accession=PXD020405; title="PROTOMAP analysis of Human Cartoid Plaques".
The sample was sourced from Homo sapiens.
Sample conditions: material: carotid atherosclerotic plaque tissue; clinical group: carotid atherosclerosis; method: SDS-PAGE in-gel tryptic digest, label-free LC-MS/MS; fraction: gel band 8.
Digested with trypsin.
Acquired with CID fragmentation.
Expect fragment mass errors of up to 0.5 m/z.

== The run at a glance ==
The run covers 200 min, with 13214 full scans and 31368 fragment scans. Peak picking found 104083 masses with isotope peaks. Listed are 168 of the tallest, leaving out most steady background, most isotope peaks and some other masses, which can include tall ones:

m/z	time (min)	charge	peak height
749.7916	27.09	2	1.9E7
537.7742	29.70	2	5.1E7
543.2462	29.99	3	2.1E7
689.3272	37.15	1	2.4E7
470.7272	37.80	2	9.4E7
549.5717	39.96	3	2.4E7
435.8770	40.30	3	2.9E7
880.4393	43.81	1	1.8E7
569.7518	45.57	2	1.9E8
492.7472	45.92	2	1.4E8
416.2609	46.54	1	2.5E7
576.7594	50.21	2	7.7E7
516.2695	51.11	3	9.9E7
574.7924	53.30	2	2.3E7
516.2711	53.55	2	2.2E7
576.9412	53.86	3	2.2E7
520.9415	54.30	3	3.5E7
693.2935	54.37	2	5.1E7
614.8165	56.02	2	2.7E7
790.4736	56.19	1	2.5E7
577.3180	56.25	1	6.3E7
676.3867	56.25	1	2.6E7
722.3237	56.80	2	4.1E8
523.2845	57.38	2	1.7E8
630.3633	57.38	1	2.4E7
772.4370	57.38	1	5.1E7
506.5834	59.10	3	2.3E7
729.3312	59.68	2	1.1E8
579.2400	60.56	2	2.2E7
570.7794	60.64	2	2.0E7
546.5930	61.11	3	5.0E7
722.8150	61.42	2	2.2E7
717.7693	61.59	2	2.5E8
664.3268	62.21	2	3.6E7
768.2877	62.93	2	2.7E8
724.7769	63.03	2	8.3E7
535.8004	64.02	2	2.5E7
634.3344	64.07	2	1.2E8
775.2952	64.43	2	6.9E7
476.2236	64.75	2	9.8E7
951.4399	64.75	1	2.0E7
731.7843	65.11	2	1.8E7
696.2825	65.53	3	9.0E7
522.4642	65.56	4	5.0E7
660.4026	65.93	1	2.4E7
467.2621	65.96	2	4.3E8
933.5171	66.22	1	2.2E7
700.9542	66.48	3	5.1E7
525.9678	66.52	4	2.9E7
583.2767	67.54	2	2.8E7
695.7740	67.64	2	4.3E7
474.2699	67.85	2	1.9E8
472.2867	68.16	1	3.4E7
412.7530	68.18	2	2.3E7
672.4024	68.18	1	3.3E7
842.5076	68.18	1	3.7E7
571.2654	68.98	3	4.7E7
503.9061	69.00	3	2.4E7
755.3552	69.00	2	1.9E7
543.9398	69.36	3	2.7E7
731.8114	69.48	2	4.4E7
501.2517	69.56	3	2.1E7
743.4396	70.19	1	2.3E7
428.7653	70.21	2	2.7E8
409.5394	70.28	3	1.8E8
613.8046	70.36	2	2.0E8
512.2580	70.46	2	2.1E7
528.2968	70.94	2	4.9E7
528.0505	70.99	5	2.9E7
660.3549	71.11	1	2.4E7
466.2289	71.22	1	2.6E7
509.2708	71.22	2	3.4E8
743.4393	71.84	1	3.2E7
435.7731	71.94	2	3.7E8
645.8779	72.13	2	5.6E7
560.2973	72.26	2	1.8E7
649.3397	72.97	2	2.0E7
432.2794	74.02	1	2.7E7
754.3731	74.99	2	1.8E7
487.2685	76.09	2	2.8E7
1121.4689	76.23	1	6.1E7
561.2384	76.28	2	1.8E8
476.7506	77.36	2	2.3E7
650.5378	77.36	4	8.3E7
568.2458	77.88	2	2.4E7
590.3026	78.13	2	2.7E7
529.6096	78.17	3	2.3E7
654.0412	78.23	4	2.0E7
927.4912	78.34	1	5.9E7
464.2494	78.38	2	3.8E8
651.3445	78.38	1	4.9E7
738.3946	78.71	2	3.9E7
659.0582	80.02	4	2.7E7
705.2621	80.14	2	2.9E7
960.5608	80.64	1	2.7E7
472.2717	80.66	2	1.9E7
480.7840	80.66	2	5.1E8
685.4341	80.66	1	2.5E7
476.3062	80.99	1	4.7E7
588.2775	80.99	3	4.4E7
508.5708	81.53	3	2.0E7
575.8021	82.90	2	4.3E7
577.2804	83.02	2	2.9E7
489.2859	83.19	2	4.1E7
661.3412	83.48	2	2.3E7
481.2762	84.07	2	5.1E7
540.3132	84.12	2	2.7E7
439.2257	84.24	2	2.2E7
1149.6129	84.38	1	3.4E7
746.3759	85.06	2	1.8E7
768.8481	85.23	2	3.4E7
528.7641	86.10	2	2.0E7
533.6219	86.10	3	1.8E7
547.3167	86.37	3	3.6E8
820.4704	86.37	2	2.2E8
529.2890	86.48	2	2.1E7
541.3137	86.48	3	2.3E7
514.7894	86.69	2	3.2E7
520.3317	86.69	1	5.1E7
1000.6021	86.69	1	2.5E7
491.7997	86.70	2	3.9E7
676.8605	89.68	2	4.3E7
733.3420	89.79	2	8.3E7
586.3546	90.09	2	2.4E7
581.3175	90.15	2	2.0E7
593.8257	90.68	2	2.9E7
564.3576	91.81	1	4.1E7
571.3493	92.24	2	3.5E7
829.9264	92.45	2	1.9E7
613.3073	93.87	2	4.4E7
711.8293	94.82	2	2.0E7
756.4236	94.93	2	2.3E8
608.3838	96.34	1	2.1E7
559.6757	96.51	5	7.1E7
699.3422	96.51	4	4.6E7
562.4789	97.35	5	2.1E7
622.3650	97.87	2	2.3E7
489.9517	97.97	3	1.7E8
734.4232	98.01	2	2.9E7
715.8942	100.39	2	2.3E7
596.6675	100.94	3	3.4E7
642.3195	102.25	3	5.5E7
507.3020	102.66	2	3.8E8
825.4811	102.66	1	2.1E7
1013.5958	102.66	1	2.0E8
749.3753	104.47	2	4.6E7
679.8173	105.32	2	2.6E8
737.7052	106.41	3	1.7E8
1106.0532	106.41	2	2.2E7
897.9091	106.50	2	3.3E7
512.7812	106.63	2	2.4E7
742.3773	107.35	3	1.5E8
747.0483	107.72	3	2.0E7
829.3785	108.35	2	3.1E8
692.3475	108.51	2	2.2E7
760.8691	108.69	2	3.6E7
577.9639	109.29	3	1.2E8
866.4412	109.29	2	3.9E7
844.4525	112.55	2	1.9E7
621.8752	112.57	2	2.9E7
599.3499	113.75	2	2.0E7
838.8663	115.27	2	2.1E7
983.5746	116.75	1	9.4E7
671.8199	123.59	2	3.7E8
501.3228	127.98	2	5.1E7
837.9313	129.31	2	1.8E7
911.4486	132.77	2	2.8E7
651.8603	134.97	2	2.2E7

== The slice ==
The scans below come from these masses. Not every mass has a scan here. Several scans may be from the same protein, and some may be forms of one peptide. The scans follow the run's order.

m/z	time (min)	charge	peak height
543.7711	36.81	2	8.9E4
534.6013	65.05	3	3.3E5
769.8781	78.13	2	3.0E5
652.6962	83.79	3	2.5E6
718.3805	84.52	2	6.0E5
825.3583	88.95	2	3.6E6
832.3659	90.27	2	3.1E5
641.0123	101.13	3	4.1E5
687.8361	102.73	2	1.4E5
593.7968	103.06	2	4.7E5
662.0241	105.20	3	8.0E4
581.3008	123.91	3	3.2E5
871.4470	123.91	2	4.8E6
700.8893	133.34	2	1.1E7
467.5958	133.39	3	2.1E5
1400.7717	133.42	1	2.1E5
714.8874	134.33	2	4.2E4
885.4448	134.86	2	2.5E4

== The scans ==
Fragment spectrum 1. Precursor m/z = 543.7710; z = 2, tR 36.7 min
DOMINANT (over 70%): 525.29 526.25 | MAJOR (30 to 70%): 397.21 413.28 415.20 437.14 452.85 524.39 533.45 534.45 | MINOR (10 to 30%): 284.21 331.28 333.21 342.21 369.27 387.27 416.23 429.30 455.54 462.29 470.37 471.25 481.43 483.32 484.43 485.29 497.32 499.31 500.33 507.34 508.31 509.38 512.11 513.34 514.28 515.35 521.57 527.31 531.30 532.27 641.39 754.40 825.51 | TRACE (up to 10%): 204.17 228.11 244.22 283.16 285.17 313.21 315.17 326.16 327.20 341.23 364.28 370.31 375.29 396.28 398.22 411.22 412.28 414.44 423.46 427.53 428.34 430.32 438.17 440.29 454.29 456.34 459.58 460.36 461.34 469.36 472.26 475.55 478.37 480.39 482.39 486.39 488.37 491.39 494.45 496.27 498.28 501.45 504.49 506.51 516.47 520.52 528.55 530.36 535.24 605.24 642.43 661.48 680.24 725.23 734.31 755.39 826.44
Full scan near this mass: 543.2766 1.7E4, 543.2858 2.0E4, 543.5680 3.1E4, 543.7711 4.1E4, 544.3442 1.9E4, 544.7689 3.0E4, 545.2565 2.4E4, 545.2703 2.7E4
Assignments: 375.29 -> y3 +VTR; 512.11 -> y4 +H; 641.39 -> y5 +E; 754.40 -> y6 +L; 825.51 -> y7 +A; 413.28 -> y7++; 500.33 -> y8++ +C(+71.04); 333.21 -> b3 +SC(+71.04)A; 244.22 -> b2-H2O; 315.17 -> b3-H2O; 642.43 -> y5 isotope; 755.39 -> y6 isotope; 826.44 -> y7 isotope
Candidate: SC(+71.04)ALEHVTR (confidence 40%); other (confidence 60%)
Source protein: Pleckstrin homology domain-containing family O member 2 (PLEKHO2, Q8TD55), if the peptide is right

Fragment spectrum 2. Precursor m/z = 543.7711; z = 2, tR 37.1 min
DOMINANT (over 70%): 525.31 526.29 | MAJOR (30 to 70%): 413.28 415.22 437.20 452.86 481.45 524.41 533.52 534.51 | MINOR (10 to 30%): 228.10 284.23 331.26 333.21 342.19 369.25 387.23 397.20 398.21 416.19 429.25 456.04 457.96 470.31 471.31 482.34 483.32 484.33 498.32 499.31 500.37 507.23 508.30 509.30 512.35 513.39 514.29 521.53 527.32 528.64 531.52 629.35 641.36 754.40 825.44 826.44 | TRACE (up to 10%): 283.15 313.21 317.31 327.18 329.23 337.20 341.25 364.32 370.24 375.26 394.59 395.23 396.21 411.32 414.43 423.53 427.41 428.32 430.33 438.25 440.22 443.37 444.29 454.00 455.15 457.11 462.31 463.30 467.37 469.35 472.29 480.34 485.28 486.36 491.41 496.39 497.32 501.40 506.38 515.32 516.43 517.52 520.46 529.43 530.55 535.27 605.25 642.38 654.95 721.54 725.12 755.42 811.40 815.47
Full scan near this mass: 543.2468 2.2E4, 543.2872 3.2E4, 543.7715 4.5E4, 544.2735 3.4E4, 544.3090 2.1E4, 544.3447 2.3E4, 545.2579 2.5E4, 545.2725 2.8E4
Assignments: 375.26 -> y3 +VTR; 512.35 -> y4 +H; 641.36 -> y5 +E; 754.40 -> y6 +L; 825.44 -> y7 +A; 413.28 -> y7++; 500.37 -> y8++ +C(+71.04); 333.21 -> b3 +SC(+71.04)A; 811.40 -> b7; 642.38 -> y5 isotope; 755.42 -> y6 isotope; 826.44 -> y7 isotope
Candidate: SC(+71.04)ALEHVTR (confidence 90%)
Source protein: Pleckstrin homology domain-containing family O member 2 (PLEKHO2, Q8TD55)

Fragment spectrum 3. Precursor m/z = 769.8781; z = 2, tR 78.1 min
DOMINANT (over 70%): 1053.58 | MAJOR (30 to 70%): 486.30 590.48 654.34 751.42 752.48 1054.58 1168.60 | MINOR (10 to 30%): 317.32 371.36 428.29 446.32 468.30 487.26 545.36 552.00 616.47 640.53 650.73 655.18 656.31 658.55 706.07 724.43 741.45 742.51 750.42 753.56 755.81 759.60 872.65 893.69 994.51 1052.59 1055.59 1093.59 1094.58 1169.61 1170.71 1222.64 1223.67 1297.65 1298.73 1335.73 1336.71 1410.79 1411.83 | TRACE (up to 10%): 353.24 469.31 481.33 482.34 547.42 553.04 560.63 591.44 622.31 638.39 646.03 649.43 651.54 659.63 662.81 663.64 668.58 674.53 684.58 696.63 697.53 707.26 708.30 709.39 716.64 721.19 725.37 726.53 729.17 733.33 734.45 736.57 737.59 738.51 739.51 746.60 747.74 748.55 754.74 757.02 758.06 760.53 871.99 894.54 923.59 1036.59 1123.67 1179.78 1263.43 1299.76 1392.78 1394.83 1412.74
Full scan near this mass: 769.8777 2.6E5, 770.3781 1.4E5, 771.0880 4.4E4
Assignments: 923.59 -> y7; 1036.59 -> y8 +L; 1410.79 -> y11 +MEN; 706.07 -> y11++; 616.47 -> b5; 1392.78 -> b11; 486.30 -> b4-NH3; 640.53 -> y10++ or b10++; 487.26 -> b4-NH3 isotope; 1411.83 -> y11 isotope
Candidate: KMENLQQDYELK (confidence 65%); other (confidence 35%)
Source protein: Protein fantom (RPGRIP1L, Q68CZ1), if the peptide is right

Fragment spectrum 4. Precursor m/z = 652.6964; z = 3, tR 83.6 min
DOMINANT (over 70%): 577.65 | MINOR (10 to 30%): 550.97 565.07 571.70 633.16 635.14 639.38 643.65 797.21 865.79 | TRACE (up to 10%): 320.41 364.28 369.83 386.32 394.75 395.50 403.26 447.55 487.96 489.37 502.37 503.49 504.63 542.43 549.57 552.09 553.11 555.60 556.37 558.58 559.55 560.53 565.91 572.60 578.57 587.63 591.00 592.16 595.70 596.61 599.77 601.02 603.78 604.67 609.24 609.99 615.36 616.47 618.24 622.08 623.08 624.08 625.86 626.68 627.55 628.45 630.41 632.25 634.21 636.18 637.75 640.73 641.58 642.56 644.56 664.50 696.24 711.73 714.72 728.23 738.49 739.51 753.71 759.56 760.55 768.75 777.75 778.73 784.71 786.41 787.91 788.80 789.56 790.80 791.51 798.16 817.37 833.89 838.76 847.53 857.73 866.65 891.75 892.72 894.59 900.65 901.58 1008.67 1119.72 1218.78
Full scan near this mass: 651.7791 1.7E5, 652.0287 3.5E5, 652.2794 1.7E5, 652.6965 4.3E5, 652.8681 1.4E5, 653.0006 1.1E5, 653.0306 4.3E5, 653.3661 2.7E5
Assignments: 502.37 -> y4; 639.38 -> y5 +H; 738.49 -> y6 +V; 555.60 -> y10++; 591.00 -> y11++ +A; 797.21 -> y15++; 865.79 -> y16++ +H; 577.65 -> y16+++; 615.36 -> y17+++ +I; 364.28 -> b3 +IIH; 847.53 -> b8; 560.53 -> b11++ +TNG; 609.99 -> b12++ +V; 739.51 -> y6 isotope
Candidate: IIHGNQIATNGVVHVIDR (confidence 99%)
Source protein: Periostin (POSTN, Q15063)

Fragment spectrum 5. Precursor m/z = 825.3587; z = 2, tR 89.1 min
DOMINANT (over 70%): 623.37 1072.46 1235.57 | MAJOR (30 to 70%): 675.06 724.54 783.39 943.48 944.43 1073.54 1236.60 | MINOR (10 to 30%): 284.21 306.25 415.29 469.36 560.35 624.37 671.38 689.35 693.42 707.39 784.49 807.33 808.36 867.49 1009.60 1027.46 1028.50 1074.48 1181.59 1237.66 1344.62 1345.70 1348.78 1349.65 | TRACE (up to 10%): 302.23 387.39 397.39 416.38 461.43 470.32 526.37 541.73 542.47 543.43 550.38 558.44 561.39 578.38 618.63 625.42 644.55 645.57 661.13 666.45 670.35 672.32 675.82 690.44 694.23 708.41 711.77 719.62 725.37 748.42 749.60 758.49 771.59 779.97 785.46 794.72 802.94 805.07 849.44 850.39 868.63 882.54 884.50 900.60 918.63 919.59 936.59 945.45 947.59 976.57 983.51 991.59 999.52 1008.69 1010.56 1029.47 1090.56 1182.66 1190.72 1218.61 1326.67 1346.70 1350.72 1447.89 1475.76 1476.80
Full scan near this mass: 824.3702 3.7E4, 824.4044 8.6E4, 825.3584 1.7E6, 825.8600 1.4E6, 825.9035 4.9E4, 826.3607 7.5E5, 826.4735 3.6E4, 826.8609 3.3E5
Assignments: 306.25 -> y2 +MR; 469.36 -> y3 +Y; 526.37 -> y4 +G; 623.37 -> y5 +P; 783.39 -> y6 +C(+57.02); 943.48 -> y7 +C(+57.02); 1072.46 -> y8 +E; 1235.57 -> y9 +Y; 618.63 -> y9++; 1348.78 -> y10 +L; 675.06 -> y10++; 724.54 -> y11++ +V; 302.23 -> b3 +TTV; 415.29 -> b4 +L; 578.38 -> b5 +Y; 707.39 -> b6 +E; 867.49 -> b7 +C(+57.02); 1027.46 -> b8 +C(+57.02); 1181.59 -> b10 +PG; 1344.62 -> b11 +Y; 1475.76 -> b12 +M; 284.21 -> b3-H2O; 397.39 -> b4-H2O; 560.35 -> b5-H2O; 689.35 -> b6-H2O; 849.44 -> b7-H2O; 1326.67 -> b11-H2O; 387.39 -> a4; 550.38 -> a5; 999.52 -> a8; 416.38 -> b4 isotope; 470.32 -> y3 isotope; 624.37 -> y5 isotope; 690.44 -> b6-H2O isotope; 708.41 -> b6 isotope; 784.49 -> y6 isotope; 850.39 -> b7-H2O isotope; 868.63 -> b7 isotope; 944.43 -> y7 isotope; 1028.50 -> b8 isotope; 1073.54 -> y8 isotope; 1182.66 -> b10 isotope; 1236.60 -> y9 isotope; 1345.70 -> b11 isotope; 1349.65 -> y10 isotope; 1476.80 -> b12 isotope
Candidate: TTVLYEC(+57.02)C(+57.02)PGYMR (confidence 99%)
Source protein: Periostin (POSTN, Q15063)

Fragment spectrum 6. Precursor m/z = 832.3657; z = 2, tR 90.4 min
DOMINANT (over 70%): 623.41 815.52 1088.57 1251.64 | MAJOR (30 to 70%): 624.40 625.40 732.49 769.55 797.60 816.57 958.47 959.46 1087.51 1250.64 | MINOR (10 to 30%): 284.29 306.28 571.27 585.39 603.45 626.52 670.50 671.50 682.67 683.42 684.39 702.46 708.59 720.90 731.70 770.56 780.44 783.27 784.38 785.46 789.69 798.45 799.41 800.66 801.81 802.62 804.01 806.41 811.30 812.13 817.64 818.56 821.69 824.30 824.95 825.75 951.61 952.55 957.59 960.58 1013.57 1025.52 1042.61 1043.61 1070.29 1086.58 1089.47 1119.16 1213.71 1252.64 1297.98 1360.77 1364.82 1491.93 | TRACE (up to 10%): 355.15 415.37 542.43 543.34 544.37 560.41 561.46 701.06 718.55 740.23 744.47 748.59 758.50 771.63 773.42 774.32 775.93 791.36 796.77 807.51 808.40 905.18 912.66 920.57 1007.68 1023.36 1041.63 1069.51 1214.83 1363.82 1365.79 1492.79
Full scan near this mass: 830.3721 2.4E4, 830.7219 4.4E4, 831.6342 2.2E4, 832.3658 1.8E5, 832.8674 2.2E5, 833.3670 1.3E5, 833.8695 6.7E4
Assignments: 306.28 -> y2 +MR; 623.41 -> y5 +PGY; 797.60 -> y6 +C(+71.04); 1086.58 -> y8 +EC(+57.02); 415.37 -> b4; 1041.63 -> b8; 284.29 -> b3-H2O; 560.41 -> b5-H2O; 1023.36 -> b8-H2O
Candidate: TTVLYEC(+57.02)C(+71.04)PGYMR (confidence 40%); other (confidence 60%)
Source protein: Periostin (POSTN, Q15063), if the peptide is right

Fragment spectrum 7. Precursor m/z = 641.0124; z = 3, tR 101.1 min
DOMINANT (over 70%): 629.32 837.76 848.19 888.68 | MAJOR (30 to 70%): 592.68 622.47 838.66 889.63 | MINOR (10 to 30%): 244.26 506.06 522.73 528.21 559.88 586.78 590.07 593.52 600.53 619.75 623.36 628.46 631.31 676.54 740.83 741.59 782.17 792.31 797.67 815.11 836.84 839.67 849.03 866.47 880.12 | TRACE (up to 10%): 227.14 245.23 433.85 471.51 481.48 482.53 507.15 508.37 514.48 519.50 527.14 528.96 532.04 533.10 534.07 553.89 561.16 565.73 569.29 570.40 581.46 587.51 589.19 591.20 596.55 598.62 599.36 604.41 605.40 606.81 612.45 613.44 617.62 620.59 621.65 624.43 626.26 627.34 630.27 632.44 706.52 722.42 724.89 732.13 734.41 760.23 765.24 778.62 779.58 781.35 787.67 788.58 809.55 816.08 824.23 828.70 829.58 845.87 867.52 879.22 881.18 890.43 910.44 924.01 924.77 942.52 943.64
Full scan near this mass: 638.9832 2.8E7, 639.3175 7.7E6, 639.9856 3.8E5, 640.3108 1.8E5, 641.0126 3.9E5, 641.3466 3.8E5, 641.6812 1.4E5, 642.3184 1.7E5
Assignments: 722.42 -> y7; 809.55 -> y8 +S; 866.47 -> y9 +G; 433.85 -> y9++; 676.54 -> y13++; 740.83 -> y14++ +E; 797.67 -> y15++ +L; 848.19 -> y16++ +T; 227.14 -> b2 +LL; 942.52 -> b8; 528.21 -> b9++ +L; 600.53 -> b11++ +GS; 629.32 -> b12++ +G; 519.50 -> b9-H2O++; 829.58 -> b16-H2O++; 867.52 -> y9 isotope; 943.64 -> b8 isotope
Candidate: LLTLEDKELGSGNFGTVK (confidence 99%)
Source protein: Tyrosine-protein kinase SYK (SYK, P43405)

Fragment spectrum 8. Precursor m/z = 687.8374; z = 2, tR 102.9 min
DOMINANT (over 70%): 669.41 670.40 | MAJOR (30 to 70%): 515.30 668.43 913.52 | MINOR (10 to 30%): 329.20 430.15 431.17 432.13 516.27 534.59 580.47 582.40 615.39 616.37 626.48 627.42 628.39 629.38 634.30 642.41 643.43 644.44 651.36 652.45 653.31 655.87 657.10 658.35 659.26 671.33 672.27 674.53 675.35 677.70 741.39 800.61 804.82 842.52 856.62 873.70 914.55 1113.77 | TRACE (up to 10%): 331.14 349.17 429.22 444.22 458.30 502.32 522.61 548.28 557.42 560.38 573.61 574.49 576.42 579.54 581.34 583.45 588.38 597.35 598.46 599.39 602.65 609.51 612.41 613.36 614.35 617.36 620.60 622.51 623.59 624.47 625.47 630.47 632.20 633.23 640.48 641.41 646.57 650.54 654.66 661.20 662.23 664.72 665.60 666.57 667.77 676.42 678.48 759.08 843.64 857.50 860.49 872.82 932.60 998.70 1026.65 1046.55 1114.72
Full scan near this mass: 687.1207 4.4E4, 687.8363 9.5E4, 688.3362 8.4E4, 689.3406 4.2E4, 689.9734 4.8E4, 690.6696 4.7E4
Assignments: 329.20 -> y3 +GPR; 458.30 -> y4 +E; 515.30 -> y5 +G; 628.39 -> y6 +L; 741.39 -> y7 +L; 856.62 -> y8 +D; 913.52 -> y9 +G; 1026.65 -> y10 +L; 1113.77 -> y11 +S; 557.42 -> y11++; 349.17 -> b3 +C(+71.04)SS; 634.30 -> b6 +LGD; 860.49 -> b8 +LL; 1046.55 -> b10 +GE; 331.14 -> b3-H2O; 444.22 -> b4-H2O; 842.52 -> b8-H2O; 516.27 -> y5 isotope; 843.64 -> b8-H2O isotope; 857.50 -> y8 isotope; 914.55 -> y9 isotope; 1114.72 -> y11 isotope
Candidate: C(+71.04)SSLGDLLGEGPR (confidence 75%); other (confidence 25%)
Source protein: Pleckstrin homology domain-containing family O member 2 (PLEKHO2, Q8TD55), if the peptide is right

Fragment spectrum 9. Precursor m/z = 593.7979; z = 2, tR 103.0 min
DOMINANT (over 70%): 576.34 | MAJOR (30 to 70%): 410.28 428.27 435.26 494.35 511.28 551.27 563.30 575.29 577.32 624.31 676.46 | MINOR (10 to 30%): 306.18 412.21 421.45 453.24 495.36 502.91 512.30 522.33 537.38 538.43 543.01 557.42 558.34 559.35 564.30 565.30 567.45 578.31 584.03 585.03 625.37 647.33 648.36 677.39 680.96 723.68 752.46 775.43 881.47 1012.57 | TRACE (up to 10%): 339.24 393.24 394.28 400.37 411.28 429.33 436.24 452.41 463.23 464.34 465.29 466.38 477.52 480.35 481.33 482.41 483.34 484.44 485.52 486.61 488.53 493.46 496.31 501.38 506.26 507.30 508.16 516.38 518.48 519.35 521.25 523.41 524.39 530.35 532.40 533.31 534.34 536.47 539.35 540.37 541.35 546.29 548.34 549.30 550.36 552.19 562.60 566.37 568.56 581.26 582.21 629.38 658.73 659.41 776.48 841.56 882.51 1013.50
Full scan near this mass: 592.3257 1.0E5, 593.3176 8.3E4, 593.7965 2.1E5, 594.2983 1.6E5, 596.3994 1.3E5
Assignments: 306.18 -> y2 +MR; 435.26 -> y3 +E; 563.30 -> y4 +Q; 676.46 -> y5 +L; 775.43 -> y6 +V; 502.91 -> y8++ +TQ; 538.43 -> y9++ +A; 412.21 -> b4; 511.28 -> b5 +V; 624.31 -> b6 +L; 752.46 -> b7 +Q; 881.47 -> b8 +E; 1012.57 -> b9 +M; 546.29 -> y4-NH3; 659.41 -> y5-NH3; 394.28 -> b4-H2O; 436.24 -> y3 isotope; 512.30 -> b5 isotope; 564.30 -> y4 isotope; 625.37 -> b6 isotope; 677.39 -> y5 isotope; 776.48 -> y6 isotope; 882.51 -> b8 isotope; 1013.50 -> b9 isotope
Candidate: (-17.03)-QATQVLQEMR (confidence 99%)
Source protein: Pleckstrin homology domain-containing family O member 2 (PLEKHO2, Q8TD55)

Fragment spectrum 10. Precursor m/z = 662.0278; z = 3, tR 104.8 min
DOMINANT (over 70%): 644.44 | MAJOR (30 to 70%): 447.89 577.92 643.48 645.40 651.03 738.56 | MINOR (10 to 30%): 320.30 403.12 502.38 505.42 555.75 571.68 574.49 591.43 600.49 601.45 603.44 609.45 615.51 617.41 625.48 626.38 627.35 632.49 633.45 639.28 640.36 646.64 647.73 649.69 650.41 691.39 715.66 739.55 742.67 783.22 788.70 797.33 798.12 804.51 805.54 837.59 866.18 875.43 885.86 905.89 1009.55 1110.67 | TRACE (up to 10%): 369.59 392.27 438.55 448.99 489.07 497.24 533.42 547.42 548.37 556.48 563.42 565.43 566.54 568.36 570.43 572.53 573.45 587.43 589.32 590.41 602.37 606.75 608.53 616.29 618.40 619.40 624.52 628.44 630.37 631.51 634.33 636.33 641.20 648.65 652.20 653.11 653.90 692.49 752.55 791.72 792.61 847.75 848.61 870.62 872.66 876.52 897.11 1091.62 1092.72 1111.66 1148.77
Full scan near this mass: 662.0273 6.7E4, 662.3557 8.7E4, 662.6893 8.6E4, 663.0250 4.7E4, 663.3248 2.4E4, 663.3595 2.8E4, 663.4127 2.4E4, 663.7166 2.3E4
Relative to scan 4, this peptide measures about 27.99 Da heavier. Recurring here: that scan's y4, y5 and y6. Shifted by that mass, divided by the ion's charge: scan 4's b3 to 392.27, b8 to 875.43, b11++ to 574.49.
Assignments: 403.12 -> y3 +IDR; 502.38 -> y4 +V; 639.28 -> y5 +H; 738.56 -> y6 +V; 837.59 -> y7 +V; 447.89 -> y8++ +G; 392.27 -> b3 +(+27.99)-IIH; 563.42 -> b5 +GN; 691.39 -> b6 +Q; 804.51 -> b7 +I; 875.43 -> b8 +A; 574.49 -> b11++ +TNG; 791.72 -> b15++; 692.49 -> b6 isotope; 739.55 -> y6 isotope; 876.52 -> b8 isotope
Candidate: (+27.99)-IIHGNQIATNGVVHVIDR (confidence 85%); other (confidence 15%)
Source protein: Periostin (POSTN, Q15063)

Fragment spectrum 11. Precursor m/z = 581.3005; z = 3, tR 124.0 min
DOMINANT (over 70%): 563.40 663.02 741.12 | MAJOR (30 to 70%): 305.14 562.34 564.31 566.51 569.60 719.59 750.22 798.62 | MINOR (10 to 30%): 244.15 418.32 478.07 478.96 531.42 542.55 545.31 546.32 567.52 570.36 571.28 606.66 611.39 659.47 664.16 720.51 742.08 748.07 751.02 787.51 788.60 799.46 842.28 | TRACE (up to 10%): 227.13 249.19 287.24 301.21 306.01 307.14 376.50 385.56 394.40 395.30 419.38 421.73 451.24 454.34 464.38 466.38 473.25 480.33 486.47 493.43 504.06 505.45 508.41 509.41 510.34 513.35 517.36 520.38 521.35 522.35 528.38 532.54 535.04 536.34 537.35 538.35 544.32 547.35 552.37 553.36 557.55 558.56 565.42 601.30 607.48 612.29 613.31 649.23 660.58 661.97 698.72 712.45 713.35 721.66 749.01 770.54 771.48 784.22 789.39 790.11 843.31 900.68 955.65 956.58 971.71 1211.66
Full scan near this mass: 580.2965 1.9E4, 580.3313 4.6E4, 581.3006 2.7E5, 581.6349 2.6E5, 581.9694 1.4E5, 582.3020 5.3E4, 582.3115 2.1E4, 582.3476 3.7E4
Assignments: 305.14 -> y3 +GTK; 418.32 -> y4 +L; 531.42 -> y5 +I; 659.47 -> y6 +Q; 787.51 -> y7 +Q; 900.68 -> y8 +L; 971.71 -> y9 +A; 486.47 -> y9++; 566.51 -> y10++ +C(+57.02); 750.22 -> y14++; 244.15 -> b2 +DQ; 301.21 -> b3 +G; 611.39 -> b6 +PNV; 771.48 -> b7 +C(+57.02); 842.28 -> b8 +A; 421.73 -> b8++; 542.55 -> b10++ +LQ; 1211.66 -> b11 +Q; 606.66 -> b11++; 663.02 -> b12++ +I; 719.59 -> b13++ +L; 748.07 -> b14++ +G; 798.62 -> b15++ +T; 287.24 -> y3-H2O; 513.35 -> y5-H2O; 770.54 -> y7-NH3; 741.12 -> y14-H2O++; 227.13 -> b2-NH3; 419.38 -> y4 isotope; 532.54 -> y5 isotope; 612.29 -> b6 isotope; 660.58 -> y6 isotope; 788.60 -> y7 isotope; 843.31 -> b8 isotope
Candidate: DQGPNVC(+57.02)ALQQILGTK (confidence 99%)
Source protein: Periostin (POSTN, Q15063)

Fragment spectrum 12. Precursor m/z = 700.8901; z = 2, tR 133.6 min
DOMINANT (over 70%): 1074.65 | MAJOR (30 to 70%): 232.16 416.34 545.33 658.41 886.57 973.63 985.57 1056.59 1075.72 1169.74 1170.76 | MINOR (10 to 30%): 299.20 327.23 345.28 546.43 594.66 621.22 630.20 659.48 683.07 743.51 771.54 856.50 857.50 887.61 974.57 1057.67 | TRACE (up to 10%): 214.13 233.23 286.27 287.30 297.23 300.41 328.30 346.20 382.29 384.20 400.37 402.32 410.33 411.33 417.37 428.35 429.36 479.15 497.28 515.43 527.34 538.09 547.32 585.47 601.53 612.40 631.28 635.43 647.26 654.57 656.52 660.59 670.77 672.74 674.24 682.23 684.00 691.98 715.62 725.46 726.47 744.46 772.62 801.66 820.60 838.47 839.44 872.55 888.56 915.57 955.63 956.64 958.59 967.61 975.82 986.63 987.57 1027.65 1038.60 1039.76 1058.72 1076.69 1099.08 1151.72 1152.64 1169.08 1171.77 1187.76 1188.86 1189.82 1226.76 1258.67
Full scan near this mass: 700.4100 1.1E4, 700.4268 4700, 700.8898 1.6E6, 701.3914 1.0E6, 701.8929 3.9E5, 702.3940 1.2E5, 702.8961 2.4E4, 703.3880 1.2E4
Assignments: 232.16 -> y2 +GR; 345.28 -> y3 +L; 416.34 -> y4 +A; 545.33 -> y5 +E; 658.41 -> y6 +L; 771.54 -> y7 +I; 886.57 -> y8 +D; 973.63 -> y9 +S; 1074.65 -> y10 +T; 1187.76 -> y11 +I; 594.66 -> y11++; 1258.67 -> y12 +A; 214.13 -> b3 +AAA; 327.23 -> b4 +I; 428.35 -> b5 +T; 515.43 -> b6 +S; 743.51 -> b8 +DI; 856.50 -> b9 +L; 985.57 -> b10 +E; 1056.59 -> b11 +A; 1169.74 -> b12 +L; 1226.76 -> b13 +G; 527.34 -> y5-H2O; 955.63 -> y9-H2O; 410.33 -> b5-H2O; 497.28 -> b6-H2O; 612.40 -> b7-H2O; 725.46 -> b8-H2O; 838.47 -> b9-H2O; 967.61 -> b10-H2O; 1038.60 -> b11-H2O; 1151.72 -> b12-H2O; 299.20 -> a4; 400.37 -> a5; 630.20 -> y12++ or b7; 691.98 -> prec-H2O++; 417.37 -> y4 isotope; 429.36 -> b5 isotope; 546.43 -> y5 isotope; 659.48 -> y6 isotope; 726.47 -> b8-H2O isotope; 744.46 -> b8 isotope; 772.62 -> y7 isotope; 839.44 -> b9-H2O isotope; 857.50 -> b9 isotope; 887.61 -> y8 isotope; 974.57 -> y9 isotope; 986.63 -> b10 isotope; 1039.76 -> b11-H2O isotope; 1057.67 -> b11 isotope; 1075.72 -> y10 isotope; 1152.64 -> b12-H2O isotope; 1170.76 -> b12 isotope
Candidate: AAAITSDILEALGR (confidence 99%)
Source protein: Periostin (POSTN, Q15063)

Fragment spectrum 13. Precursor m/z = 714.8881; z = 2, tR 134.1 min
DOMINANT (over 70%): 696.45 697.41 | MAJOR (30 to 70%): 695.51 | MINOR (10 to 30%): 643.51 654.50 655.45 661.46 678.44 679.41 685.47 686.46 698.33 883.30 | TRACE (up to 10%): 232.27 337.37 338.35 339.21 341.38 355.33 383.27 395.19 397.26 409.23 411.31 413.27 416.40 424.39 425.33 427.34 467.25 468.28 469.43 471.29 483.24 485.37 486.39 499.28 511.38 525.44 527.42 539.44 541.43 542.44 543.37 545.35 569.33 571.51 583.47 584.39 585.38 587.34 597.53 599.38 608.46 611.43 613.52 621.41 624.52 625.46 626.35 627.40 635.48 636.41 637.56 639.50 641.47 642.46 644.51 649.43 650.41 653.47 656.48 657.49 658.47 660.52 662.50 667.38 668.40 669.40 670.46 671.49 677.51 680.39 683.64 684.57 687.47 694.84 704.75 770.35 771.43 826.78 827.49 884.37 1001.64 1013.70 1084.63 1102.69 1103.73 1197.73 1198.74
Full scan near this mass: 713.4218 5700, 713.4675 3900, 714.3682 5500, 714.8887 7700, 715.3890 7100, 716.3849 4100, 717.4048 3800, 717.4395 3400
Assignments: 232.27 -> y2 +GR; 416.40 -> y4 +AL; 545.35 -> y5 +E; 1001.64 -> y9; 1102.69 -> y10 +T; 543.37 -> b6; 1013.70 -> b10; 527.42 -> y5-H2O; 670.46 -> y13-H2O++; 525.44 -> b6-H2O; 658.47 -> y6 or b7; 1103.73 -> y10 isotope
Candidate: AAAITS(+27.99)DILEALGR (confidence 40%); other (confidence 60%)
Source protein: Periostin (POSTN, Q15063), if the peptide is right

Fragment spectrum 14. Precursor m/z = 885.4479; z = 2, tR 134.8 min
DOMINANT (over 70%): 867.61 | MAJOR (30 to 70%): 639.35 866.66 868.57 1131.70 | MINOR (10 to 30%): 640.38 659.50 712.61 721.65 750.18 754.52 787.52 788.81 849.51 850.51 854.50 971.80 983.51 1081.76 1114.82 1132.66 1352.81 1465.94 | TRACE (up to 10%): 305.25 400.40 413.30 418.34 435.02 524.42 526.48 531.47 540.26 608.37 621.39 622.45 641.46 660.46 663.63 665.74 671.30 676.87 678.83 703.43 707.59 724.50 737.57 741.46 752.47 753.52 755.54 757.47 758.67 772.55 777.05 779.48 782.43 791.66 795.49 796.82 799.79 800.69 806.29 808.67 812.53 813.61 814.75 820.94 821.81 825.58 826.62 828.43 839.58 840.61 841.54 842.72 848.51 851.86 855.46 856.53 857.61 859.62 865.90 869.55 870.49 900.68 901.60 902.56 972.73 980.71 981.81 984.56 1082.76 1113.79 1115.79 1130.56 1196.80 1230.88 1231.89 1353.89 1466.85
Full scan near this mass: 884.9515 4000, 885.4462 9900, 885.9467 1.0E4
Compared with scan 11, the neutral mass is about 28.00 Da heavier. The peaks in common include scan 11's y3, y4, y5, y6, y7, y8, y9 and y14++. Shifted by that mass: scan 11's b6 to 639.35, b8 to 870.49.
Assignments: 305.25 -> y3 +GTK; 418.34 -> y4 +L; 531.47 -> y5 +I; 659.50 -> y6 +Q; 787.52 -> y7 +Q; 900.68 -> y8 +L; 971.80 -> y9 +A; 1131.70 -> y10 +C(+57.02); 1230.88 -> y11 +V; 721.65 -> y13++ +PN; 750.18 -> y14++ +G; 540.26 -> b5; 639.35 -> b6 +V; 870.49 -> b8 +C(+57.02)A; 983.51 -> b9 +L; 1352.81 -> b12 +QQI; 1465.94 -> b13 +L; 400.40 -> y4-H2O; 1113.79 -> y10-H2O; 712.61 -> y13-H2O++; 621.39 -> b6-H2O; 782.43 -> b7-NH3; 640.38 -> b6 isotope; 660.46 -> y6 isotope; 901.60 -> y8 isotope; 972.73 -> y9 isotope; 984.56 -> b9 isotope; 1132.66 -> y10 isotope; 1231.89 -> y11 isotope; 1353.89 -> b12 isotope; 1466.85 -> b13 isotope
Candidate: (+27.99)-DQGPNVC(+57.02)ALQQILGTK (confidence 90%)
Source protein: Periostin (POSTN, Q15063)

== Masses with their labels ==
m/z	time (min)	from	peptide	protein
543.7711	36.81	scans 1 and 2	SC(+71.04)ALEHVTR	PLEKHO2
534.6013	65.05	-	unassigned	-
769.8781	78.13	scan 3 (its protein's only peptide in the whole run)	KMENLQQDYELK (uncertain)	RPGRIP1L, if the peptide is right (rests on one peptide)
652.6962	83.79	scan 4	IIHGNQIATNGVVHVIDR	POSTN
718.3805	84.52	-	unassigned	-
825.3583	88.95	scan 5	TTVLYEC(+57.02)C(+57.02)PGYMR	POSTN
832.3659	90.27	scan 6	TTVLYEC(+57.02)C(+71.04)PGYMR (only a guess)	POSTN, if the peptide is right
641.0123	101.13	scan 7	LLTLEDKELGSGNFGTVK	SYK
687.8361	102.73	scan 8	C(+71.04)SSLGDLLGEGPR (uncertain)	PLEKHO2, if the peptide is right
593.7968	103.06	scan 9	(-17.03)-QATQVLQEMR	PLEKHO2
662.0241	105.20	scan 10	(+27.99)-IIHGNQIATNGVVHVIDR	POSTN
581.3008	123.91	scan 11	DQGPNVC(+57.02)ALQQILGTK	POSTN
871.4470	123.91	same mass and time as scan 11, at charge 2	DQGPNVC(+57.02)ALQQILGTK	POSTN
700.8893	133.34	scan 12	AAAITSDILEALGR	POSTN
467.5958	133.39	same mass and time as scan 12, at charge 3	AAAITSDILEALGR	POSTN
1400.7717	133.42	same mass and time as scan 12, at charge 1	AAAITSDILEALGR	POSTN
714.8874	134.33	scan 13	AAAITS(+27.99)DILEALGR (only a guess)	POSTN, if the peptide is right
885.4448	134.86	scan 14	(+27.99)-DQGPNVC(+57.02)ALQQILGTK	POSTN

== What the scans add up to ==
- Scans 2 and 9: 2 peptides of Pleckstrin homology domain-containing family O member 2 (PLEKHO2, Q8TD55). These scans cover residues 134-142 and 453-462 of its 490 residues. Scans 1 and 8 may belong here too.
- Scans 4, 5, 10, 11, 12 and 14: 4 peptides of Periostin (POSTN, Q15063). These scans cover residues 38-53, 73-85, 211-228 and 252-265 of its 836 residues. Scans 6 and 13 may belong here too.